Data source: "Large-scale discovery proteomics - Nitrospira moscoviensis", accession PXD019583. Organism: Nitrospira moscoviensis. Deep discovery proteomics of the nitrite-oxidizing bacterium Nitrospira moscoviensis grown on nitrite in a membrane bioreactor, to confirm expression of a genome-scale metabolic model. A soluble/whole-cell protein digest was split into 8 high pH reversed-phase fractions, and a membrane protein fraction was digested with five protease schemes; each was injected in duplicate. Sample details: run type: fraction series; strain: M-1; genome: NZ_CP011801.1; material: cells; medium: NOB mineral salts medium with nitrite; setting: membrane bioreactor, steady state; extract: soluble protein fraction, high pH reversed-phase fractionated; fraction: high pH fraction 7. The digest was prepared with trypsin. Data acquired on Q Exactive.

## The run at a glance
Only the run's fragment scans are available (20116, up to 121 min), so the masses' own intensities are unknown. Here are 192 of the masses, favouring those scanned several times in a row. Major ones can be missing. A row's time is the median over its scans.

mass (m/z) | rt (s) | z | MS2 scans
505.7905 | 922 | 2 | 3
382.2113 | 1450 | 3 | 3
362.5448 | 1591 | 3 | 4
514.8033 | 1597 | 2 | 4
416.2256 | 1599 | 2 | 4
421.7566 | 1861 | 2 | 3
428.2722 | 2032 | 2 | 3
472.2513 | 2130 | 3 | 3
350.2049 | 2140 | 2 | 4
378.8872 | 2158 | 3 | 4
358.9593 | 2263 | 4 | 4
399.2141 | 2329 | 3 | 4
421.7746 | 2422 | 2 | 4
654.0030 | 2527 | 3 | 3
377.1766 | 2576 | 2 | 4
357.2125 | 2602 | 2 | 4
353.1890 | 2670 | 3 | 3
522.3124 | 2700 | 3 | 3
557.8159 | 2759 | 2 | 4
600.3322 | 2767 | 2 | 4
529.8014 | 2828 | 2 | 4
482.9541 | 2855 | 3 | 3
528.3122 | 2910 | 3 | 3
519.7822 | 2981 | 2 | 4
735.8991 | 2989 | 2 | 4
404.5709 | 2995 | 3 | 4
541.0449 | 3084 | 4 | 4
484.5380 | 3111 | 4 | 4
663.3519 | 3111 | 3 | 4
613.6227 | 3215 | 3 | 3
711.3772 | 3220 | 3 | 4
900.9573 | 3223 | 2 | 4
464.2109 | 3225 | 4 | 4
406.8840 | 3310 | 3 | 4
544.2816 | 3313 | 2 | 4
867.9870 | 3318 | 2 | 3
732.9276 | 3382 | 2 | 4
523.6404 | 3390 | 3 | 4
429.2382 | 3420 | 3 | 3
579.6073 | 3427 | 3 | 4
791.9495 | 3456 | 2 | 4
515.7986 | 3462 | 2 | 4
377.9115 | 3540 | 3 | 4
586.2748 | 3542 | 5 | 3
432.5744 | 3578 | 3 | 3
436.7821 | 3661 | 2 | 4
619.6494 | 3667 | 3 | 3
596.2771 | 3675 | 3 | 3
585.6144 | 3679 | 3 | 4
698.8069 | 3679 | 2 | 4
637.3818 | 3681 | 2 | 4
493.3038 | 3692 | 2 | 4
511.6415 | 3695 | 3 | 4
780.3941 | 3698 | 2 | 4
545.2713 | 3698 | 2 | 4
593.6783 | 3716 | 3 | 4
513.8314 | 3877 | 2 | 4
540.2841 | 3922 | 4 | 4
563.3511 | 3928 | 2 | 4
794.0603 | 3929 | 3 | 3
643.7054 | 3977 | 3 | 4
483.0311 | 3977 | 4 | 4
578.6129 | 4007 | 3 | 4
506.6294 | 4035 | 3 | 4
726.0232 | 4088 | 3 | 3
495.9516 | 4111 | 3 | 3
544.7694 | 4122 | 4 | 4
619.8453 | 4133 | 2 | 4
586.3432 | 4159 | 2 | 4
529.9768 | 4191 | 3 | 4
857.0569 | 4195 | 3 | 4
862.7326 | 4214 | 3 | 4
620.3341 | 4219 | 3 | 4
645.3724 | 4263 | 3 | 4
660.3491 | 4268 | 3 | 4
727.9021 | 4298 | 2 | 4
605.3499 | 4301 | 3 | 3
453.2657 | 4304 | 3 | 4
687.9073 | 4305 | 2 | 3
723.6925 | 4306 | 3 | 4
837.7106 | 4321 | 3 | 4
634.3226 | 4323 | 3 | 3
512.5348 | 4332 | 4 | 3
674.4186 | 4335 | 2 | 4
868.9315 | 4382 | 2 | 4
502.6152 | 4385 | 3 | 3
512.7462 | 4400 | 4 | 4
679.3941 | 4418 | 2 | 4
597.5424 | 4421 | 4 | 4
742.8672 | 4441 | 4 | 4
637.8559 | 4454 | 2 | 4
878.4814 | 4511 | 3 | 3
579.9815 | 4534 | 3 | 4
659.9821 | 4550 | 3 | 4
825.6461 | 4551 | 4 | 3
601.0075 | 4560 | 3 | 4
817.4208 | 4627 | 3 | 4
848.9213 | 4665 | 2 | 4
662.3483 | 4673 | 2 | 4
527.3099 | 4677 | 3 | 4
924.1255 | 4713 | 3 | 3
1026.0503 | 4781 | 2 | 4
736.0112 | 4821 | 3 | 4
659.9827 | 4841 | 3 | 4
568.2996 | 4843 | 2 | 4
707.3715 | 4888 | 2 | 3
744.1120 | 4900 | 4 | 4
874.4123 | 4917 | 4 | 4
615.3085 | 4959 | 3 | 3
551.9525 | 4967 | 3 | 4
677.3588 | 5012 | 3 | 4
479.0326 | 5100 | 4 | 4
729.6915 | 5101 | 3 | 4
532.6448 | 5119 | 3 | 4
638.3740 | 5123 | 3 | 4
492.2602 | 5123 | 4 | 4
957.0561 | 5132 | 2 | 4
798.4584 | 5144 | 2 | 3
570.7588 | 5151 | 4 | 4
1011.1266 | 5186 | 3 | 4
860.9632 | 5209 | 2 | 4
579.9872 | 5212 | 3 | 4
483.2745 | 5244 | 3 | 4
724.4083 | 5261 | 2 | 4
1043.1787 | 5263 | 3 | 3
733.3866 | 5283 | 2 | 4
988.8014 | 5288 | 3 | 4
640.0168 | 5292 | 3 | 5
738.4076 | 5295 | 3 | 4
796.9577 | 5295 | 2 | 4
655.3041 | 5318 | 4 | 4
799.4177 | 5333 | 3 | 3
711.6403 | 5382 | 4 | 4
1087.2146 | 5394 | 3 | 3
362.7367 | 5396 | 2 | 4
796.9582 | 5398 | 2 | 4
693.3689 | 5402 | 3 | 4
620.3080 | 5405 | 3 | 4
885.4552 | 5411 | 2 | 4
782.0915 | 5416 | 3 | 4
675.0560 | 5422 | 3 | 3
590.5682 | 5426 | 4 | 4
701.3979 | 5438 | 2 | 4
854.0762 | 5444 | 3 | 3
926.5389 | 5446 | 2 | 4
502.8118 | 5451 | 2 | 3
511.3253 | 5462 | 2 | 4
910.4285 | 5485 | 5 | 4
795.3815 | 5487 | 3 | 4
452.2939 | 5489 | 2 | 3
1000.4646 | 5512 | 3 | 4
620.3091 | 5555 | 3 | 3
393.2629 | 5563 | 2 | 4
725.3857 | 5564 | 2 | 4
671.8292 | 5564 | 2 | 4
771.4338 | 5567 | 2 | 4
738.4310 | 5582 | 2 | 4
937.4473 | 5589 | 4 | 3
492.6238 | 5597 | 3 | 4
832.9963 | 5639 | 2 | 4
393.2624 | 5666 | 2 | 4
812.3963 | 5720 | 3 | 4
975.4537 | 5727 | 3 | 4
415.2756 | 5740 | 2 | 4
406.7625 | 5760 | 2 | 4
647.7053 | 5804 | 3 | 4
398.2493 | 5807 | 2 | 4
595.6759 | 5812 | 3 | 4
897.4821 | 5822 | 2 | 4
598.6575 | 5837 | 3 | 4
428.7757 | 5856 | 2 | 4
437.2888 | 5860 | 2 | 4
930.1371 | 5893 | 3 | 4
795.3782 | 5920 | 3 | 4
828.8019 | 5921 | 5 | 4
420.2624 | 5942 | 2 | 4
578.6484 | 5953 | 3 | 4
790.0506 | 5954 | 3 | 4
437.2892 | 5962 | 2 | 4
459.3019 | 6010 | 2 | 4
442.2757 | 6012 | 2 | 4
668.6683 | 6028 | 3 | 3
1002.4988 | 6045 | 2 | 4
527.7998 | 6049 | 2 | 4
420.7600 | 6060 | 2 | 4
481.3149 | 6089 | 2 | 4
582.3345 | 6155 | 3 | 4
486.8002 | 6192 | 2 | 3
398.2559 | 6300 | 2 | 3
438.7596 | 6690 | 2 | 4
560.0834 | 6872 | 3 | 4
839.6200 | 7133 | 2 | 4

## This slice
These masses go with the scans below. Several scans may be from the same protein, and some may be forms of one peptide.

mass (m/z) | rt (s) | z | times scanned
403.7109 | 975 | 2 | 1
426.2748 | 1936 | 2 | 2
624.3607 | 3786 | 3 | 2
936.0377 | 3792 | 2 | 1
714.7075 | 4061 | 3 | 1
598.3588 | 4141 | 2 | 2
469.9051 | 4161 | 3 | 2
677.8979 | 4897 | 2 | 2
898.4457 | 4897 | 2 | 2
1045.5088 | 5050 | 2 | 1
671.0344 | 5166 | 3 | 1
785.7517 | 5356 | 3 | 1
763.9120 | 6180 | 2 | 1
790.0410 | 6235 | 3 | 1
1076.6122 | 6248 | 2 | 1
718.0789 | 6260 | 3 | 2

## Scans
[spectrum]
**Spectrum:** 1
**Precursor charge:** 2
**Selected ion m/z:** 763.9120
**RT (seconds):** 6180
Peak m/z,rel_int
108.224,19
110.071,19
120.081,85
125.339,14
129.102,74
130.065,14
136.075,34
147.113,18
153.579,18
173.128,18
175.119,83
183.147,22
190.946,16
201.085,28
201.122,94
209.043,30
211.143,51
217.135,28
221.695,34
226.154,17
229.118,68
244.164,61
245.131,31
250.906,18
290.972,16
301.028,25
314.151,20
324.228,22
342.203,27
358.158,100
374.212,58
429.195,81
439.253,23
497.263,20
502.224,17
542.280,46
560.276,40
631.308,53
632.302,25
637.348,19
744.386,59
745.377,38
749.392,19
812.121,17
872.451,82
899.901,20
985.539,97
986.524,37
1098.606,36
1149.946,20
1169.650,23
Call: DLEALLQLAADAQR (firm)
Annotated peaks:
175.119 → y1
201.085 → int. EA
201.122 → a2
229.118 → b2
358.158 → b3
374.212 → y3
429.195 → b4
542.280 → b5
560.276 → y5
631.308 → y6
637.348 → b6-H2O
744.386 → y7
872.451 → y8
985.539 → y9
1098.606 → y10
1169.650 → y11

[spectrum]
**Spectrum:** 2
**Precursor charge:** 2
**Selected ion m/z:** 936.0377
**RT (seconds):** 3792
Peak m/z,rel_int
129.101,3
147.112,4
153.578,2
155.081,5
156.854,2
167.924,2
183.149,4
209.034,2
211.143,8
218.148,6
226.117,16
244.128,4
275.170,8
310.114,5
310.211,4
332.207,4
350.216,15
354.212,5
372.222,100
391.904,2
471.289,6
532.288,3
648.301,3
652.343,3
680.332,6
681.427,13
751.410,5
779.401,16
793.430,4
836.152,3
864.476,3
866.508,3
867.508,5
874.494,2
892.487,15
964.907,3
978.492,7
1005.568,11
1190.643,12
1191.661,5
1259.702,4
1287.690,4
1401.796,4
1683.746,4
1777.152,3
Call: LVHGDSGLLIGQPLVPGAK (firm)
Annotated peaks:
129.101 → y1-H2O
147.112 → y1
155.081 → int. PG
183.149 → int. PL-CO
211.143 → int. PL
218.148 → y2
226.117 → int. QP
275.170 → y3
310.114 → int. HGD
310.211 → int. PLV
332.207 → b3-H2O
350.216 → b3
354.212 → y4-H2O
372.222 → y4
471.289 → y5
648.301 → b7-H2O
681.427 → y7
751.410 → a8
779.401 → b8
866.508 → y9
892.487 → b9
1005.568 → b10
1190.643 → b12
1259.702 → a13
1287.690 → b13

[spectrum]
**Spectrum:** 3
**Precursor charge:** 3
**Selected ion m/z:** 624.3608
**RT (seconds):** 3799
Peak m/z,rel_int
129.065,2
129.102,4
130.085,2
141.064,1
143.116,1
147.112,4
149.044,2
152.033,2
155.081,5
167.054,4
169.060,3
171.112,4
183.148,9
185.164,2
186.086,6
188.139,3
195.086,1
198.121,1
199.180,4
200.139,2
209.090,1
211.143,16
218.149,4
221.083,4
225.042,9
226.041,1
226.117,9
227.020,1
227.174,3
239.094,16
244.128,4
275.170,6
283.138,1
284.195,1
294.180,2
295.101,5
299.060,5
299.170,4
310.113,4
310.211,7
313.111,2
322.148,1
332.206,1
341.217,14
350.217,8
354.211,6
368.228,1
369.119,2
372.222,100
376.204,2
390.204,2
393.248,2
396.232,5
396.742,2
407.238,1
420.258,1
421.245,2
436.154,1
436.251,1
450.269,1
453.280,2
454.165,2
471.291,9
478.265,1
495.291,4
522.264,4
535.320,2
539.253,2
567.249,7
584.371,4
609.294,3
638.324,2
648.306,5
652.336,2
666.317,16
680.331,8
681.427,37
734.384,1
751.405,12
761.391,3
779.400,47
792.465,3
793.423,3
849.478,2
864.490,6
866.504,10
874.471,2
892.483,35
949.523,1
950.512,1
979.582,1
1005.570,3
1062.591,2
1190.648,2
Same neutral mass as scan 2, at another charge and at about the same time. Shared peaks include that scan's b12, y1, y2, y3, y4, y5, y7 and y9.
Call: LVHGDSGLLIGQPLVPGAK (firm)
Annotated peaks:
129.065 → int. GA
129.102 → y1-H2O
130.085 → y1-NH3
143.116 → int. GL-CO
147.112 → y1
155.081 → int. PG
171.112 → int. GL
183.148 → int. PL-CO
185.164 → a2
186.086 → int. GQ
195.086 → int. HG
198.121 → int. QP-CO
199.180 → int. LL-CO
200.139 → y2-H2O
211.143 → int. PL
218.149 → y2
226.117 → int. QP
227.174 → int. LL
275.170 → y3
283.138 → int. GQP
284.195 → int. GLL
299.170 → int. IGQ
310.113 → int. HGD
310.211 → int. PLV
332.206 → b3-H2O
341.217 → y7 2+
350.217 → b3
354.211 → y4-H2O
372.222 → y4
390.204 → b8 2+
407.238 → b4
471.291 → y5
522.264 → b5
535.320 → int. PLVPGA
584.371 → y6
609.294 → b6
638.324 → a7
648.306 → b7-H2O
666.317 → b7
681.427 → y7
751.405 → a8
761.391 → b8-H2O
779.400 → b8
792.465 → y8-NH3
849.478 → y9-NH3
864.490 → a9
866.504 → y9
874.471 → b9-H2O
892.483 → b9
979.582 → y10
1005.570 → b10
1062.591 → b11
1190.648 → b12

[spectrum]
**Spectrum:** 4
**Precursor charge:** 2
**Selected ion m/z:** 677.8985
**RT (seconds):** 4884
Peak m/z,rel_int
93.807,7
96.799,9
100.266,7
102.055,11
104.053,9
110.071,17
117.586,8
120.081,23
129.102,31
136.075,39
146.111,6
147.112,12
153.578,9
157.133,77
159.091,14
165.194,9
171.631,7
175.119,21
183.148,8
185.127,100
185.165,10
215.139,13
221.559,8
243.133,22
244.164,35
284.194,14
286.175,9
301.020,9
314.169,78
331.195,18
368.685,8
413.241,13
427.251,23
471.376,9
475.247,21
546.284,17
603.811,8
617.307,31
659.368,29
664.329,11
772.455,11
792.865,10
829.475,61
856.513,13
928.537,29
Call: ALELVGLLAGSSPK (firm)
Annotated peaks:
102.055 → Imm-E
129.102 → y1-H2O
147.112 → y1
157.133 → a2
185.127 → b2
215.139 → int. LE-CO
243.133 → int. LE
244.164 → y2
284.194 → int. GLL
286.175 → a3
314.169 → b3
331.195 → y3
427.251 → b4
475.247 → y5
546.284 → y6
659.368 → y7
772.455 → y8
829.475 → y9
928.537 → y10

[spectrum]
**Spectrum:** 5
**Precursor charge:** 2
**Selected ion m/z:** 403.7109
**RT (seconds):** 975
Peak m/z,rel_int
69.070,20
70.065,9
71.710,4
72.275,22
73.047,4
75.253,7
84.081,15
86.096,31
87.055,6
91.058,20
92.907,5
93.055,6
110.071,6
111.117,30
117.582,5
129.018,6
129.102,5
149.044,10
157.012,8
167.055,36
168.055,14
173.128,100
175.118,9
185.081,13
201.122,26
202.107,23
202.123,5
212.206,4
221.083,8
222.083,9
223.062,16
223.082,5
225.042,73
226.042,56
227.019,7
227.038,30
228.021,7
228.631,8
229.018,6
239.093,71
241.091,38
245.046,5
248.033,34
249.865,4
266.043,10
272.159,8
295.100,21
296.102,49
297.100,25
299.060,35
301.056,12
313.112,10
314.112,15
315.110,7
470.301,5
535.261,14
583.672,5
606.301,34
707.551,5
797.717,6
Call: SLAMSAAR (good)
Annotated peaks:
86.096 → Imm-L/I
173.128 → a2
175.118 → y1
201.122 → b2
272.159 → b3
535.261 → y5
606.301 → y6

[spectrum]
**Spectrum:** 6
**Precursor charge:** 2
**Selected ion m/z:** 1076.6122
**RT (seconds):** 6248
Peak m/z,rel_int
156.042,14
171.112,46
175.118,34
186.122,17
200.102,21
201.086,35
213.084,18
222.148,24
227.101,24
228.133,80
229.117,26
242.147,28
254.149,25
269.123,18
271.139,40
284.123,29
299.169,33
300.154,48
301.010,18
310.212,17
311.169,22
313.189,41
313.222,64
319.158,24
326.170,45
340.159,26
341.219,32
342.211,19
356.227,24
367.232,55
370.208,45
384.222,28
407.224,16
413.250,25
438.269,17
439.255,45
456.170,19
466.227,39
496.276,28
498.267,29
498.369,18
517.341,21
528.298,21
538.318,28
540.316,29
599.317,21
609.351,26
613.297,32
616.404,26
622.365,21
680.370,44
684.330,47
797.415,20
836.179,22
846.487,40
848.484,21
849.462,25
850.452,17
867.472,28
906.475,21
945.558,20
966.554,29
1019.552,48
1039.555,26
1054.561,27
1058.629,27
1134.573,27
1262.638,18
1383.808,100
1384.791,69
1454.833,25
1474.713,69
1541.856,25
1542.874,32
Call: AVGIAAGASAPEVLVTEVVASLK (firm)
Annotated peaks:
171.112 → b2
200.102 → int. AAG
228.133 → b3
242.147 → int. GIA
271.139 → int. AAGA
313.222 → a4
326.170 → int. PEV
341.219 → b4
439.255 → int. PEVL
517.341 → y5
538.318 → int. PEVLV
540.316 → b7
616.404 → y6
680.370 → b9-H2O
846.487 → y8
945.558 → y9
1058.629 → y10
1383.808 → y13
1454.833 → y14
1541.856 → y15

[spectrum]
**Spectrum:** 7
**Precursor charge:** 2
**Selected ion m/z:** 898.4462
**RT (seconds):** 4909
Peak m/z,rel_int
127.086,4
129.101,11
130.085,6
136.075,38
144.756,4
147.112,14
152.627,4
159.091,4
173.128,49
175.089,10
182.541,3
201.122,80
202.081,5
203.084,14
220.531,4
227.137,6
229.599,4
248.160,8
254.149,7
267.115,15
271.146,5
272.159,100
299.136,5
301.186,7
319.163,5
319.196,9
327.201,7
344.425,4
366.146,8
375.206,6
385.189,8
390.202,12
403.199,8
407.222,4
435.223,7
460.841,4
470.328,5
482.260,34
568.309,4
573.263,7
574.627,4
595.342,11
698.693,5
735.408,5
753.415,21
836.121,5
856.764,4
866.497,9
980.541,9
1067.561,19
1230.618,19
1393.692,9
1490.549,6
Call: SLAMYYSNLGTIYATK (firm)
Annotated peaks:
129.101 → y1-H2O
130.085 → y1-NH3
136.075 → Imm-Y
147.112 → y1
173.128 → a2
175.089 → int. AM-CO
201.122 → b2
202.081 → int. SN
203.084 → int. AM
248.160 → y2
254.149 → b3-H2O
272.159 → b3
301.186 → y3-H2O
319.196 → y3
366.146 → int. AMY
375.206 → a4
385.189 → b4-H2O
403.199 → b4
435.223 → int. GTIY
482.260 → y4
595.342 → y5
735.408 → y7-H2O
753.415 → y7
866.497 → y8
980.541 → y9
1067.561 → y10
1230.618 → y11
1393.692 → y12

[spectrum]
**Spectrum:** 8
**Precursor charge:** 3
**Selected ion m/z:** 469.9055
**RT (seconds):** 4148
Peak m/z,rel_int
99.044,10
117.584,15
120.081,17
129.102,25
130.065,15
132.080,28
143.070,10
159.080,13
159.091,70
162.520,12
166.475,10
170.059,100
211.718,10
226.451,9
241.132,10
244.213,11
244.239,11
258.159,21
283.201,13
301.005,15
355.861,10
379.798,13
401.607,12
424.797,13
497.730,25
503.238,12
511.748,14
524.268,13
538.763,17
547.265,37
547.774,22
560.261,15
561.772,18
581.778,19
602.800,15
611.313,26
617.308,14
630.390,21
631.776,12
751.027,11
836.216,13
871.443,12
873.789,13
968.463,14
Call: no reliable match

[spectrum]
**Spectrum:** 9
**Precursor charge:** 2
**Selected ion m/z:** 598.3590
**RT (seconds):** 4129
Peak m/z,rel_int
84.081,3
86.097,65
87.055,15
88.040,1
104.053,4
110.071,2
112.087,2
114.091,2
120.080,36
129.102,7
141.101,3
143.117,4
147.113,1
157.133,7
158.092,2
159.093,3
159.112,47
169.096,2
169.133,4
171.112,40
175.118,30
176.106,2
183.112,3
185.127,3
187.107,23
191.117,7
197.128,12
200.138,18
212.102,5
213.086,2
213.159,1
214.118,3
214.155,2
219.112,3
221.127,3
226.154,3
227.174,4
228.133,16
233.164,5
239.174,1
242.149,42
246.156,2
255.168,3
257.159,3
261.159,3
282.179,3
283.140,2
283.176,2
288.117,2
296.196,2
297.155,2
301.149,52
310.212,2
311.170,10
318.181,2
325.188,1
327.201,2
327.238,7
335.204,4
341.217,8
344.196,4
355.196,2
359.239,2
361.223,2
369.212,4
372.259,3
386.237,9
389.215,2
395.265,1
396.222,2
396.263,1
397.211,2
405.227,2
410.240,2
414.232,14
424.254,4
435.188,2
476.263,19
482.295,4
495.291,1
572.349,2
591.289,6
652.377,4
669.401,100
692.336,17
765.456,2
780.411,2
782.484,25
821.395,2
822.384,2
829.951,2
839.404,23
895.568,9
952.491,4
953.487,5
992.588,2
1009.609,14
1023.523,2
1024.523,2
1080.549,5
Call: SVNLLPNVLAR (firm)
Annotated peaks:
86.097 → Imm-L/I
87.055 → Imm-N
112.087 → Imm-R-NH3
157.133 → int. LA-CO
158.092 → y1-NH3
159.112 → a2
169.096 → b2-H2O
175.118 → y1
185.127 → int. LA
187.107 → b2
200.138 → int. NL-CO
212.102 → int. PN
213.159 → int. VL
214.118 → int. VN
227.174 → int. LL
228.133 → int. NL
246.156 → y2
283.140 → b3-H2O
301.149 → b3
311.170 → int. PNV
325.188 → int. LPN
327.201 → int. VNL
335.204 → y6 2+
341.217 → int. NLL
359.239 → y3
386.237 → a4
396.222 → b4-H2O
397.211 → b4-NH3
414.232 → b4
424.254 → int. LPNV
495.291 → int. PNVLA
572.349 → y5
652.377 → y6-NH3
669.401 → y6
765.456 → y7-NH3
782.484 → y7
895.568 → y8
992.588 → y9-NH3
1009.609 → y9
Likely also present: LGALFTDAMVR (2+), giving b2 171.112, b3 242.149, y3 405.227, y4 476.263, y5 591.289, y6 692.336, y7 839.404, y8 952.491, y9 1023.523, y10 1080.549

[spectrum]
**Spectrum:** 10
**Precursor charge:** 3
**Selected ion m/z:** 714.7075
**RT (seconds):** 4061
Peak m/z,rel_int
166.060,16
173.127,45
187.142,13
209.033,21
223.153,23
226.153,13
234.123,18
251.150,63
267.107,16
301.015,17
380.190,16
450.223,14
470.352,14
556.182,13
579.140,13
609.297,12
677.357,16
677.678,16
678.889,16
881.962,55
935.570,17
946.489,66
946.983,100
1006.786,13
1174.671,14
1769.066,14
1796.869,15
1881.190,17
Call: LHEFMETYRPVTVPGLPR (tentative)
Annotated peaks:
223.153 → a2
251.150 → b2
380.190 → b3
881.962 → y15 2+
935.570 → y9
946.489 → y16 2+
946.983 → y16 2+ isotope

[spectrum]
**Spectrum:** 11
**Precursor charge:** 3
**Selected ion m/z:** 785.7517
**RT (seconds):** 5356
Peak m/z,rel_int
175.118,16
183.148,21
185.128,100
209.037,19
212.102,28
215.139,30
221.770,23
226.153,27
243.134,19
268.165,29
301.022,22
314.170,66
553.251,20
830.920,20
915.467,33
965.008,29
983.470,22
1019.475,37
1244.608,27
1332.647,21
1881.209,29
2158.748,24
Against scan 4, this peptide measures about 1000.45 Da heavier. Recurring here: that scan's b2 and b3. Shifted by that mass: scan 4's y2 to 1244.608 (y11 here).
Call: ALELVGLLAGSSPKPADEIESMK (good)
Annotated peaks:
185.128 → b2
215.139 → int. LE-CO
226.153 → int. PK
243.134 → int. LE
314.170 → b3
915.467 → y18 2+
965.008 → y19 2+
1019.475 → y9
1244.608 → y11

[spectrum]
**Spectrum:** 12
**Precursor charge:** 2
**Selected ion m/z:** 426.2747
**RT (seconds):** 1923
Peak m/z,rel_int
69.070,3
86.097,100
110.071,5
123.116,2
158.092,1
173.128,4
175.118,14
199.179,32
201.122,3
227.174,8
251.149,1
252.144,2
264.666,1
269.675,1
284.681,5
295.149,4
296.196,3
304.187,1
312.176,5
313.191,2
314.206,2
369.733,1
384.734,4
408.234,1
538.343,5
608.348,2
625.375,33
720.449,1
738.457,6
Call: ILSLIHR (firm)
Annotated peaks:
86.097 → Imm-L/I
110.071 → Imm-H
158.092 → y1-NH3
173.128 → int. LS-CO
175.118 → y1
199.179 → a2
201.122 → int. LS
227.174 → b2
251.149 → int. IH
269.675 → y4 2+
295.149 → y2-NH3
296.196 → b3-H2O
304.187 → y5-H2O 2+
312.176 → y2
313.191 → y5 2+
314.206 → b3
369.733 → y6 2+
408.234 → y3-NH3
538.343 → y4
608.348 → y5-NH3
625.375 → y5
720.449 → y6-H2O
738.457 → y6

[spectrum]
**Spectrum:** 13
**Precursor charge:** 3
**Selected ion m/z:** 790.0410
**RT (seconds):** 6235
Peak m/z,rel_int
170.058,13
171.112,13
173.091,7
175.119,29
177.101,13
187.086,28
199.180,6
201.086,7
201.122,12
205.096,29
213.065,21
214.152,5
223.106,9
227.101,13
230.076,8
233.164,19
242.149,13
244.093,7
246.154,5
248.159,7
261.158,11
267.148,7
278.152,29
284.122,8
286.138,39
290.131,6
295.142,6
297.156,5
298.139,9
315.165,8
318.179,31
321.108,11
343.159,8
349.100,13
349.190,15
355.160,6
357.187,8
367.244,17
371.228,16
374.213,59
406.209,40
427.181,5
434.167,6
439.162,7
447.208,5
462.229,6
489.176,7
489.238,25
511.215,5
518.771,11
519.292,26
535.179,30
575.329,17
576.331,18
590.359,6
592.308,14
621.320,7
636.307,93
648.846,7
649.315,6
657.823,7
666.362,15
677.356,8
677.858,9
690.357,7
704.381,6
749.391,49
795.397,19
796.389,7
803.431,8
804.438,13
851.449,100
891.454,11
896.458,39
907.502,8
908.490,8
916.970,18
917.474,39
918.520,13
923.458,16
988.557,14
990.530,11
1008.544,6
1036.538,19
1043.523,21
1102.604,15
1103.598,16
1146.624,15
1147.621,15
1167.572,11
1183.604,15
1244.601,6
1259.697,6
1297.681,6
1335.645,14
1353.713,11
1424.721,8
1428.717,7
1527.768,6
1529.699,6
Call: none found

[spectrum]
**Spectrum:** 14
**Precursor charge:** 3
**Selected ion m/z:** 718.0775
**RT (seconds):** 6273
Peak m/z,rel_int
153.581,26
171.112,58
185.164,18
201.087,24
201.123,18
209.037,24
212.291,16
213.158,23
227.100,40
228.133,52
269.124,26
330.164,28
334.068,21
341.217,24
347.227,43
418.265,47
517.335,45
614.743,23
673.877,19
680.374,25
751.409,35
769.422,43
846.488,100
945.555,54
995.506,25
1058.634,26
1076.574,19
Same neutral mass as scan 6, at another charge and at about the same time. Shared peaks include scan 6's b2, b3, b4, y5, y8, y9 and y10.
Call: AVGIAAGASAPEVLVTEVVASLK (firm)
Annotated peaks:
171.112 → b2
185.164 → int. VL-CO
201.123 → y4-NH3 2+
213.158 → int. VL
227.100 → int. PE
228.133 → b3
330.164 → int. VTE
341.217 → b4
347.227 → y3
418.265 → y4
517.335 → y5
680.374 → b9-H2O
751.409 → b10-H2O
769.422 → b10
846.488 → y8
945.555 → y9
995.506 → b12
1058.634 → y10
1076.574 → b13-H2O

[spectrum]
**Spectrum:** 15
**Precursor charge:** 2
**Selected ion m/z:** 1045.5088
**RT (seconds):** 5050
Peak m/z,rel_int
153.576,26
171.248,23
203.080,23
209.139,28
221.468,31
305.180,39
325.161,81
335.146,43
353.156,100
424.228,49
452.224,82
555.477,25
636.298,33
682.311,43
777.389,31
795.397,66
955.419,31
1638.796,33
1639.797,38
Call: GASHVETLINLTSMMEASAK (good)
Annotated peaks:
305.180 → y3
325.161 → a4
335.146 → b4-H2O
353.156 → b4
424.228 → a5
452.224 → b5
636.298 → y6
682.311 → b7
777.389 → b8-H2O
795.397 → b8
955.419 → y9
1638.796 → y15
1639.797 → y15 isotope

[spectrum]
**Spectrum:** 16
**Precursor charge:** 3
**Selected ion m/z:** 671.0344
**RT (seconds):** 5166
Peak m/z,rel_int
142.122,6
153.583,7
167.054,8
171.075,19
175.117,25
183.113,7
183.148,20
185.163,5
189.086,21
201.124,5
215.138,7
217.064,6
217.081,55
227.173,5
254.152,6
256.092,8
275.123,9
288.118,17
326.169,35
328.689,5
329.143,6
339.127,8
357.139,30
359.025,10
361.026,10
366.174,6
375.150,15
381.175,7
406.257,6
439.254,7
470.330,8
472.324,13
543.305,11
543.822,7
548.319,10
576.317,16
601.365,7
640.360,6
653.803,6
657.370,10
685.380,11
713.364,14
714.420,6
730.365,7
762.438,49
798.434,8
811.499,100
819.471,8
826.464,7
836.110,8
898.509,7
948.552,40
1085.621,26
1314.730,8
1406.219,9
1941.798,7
Call: TDASLPIDLHHPLEALLR (firm)
Annotated peaks:
175.117 → y1
183.113 → int. SL-H2O
189.086 → a2
201.124 → int. SL
217.081 → b2
227.173 → int. LL
275.123 → int. HH
288.118 → b3
326.169 → int. PID
357.139 → b4-H2O
366.174 → int. DLH
375.150 → b4
406.257 → y7 2+
439.254 → int. LPID
472.324 → y4
543.305 → y9 2+
576.317 → int. PIDLH
601.365 → y5
657.370 → y11 2+
762.438 → y13 2+
811.499 → y7
948.552 → y8
1085.621 → y9

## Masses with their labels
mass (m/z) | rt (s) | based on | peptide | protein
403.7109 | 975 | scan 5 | SLAMSAAR | Uncharacterized protein (A0A0K2GK18)
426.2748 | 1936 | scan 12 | ILSLIHR | Uncharacterized protein (A0A0K2GK18)
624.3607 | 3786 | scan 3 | LVHGDSGLLIGQPLVPGAK | rplU
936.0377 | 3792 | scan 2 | LVHGDSGLLIGQPLVPGAK | rplU
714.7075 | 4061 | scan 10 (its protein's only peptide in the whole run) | LHEFMETYRPVTVPGLPR (uncertain) | trpE, if the peptide is right (rests on one peptide)
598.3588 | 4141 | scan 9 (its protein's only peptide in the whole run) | SVNLLPNVLAR | dat (rests on one peptide)
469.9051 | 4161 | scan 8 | unlabelled | -
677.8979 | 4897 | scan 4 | ALELVGLLAGSSPK | Uncharacterized protein (A0A0K2GK18)
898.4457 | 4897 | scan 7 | SLAMYYSNLGTIYATK | Uncharacterized protein (A0A0K2GHC3)
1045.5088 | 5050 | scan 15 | GASHVETLINLTSMMEASAK | Lipoprotein (A0A0K2GHS3)
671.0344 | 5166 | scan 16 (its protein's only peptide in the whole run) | TDASLPIDLHHPLEALLR | Ribonuclease BN (A0A0K2GBS7) (rests on one peptide)
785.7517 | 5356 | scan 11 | ALELVGLLAGSSPKPADEIESMK | Uncharacterized protein (A0A0K2GK18)
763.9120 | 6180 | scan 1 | DLEALLQLAADAQR | Uncharacterized protein (A0A0K2GK18)
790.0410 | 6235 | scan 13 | unlabelled | -
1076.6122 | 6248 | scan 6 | AVGIAAGASAPEVLVTEVVASLK | ispH
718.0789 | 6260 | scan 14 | AVGIAAGASAPEVLVTEVVASLK | ispH

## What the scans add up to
- Scans 1, 4, 5, 11 and 12: 5 peptides of Uncharacterized protein (NITMOv2_4574, A0A0K2GK18). These scans cover residues 62-98, 117-123 and 199-206 of its 245 residues.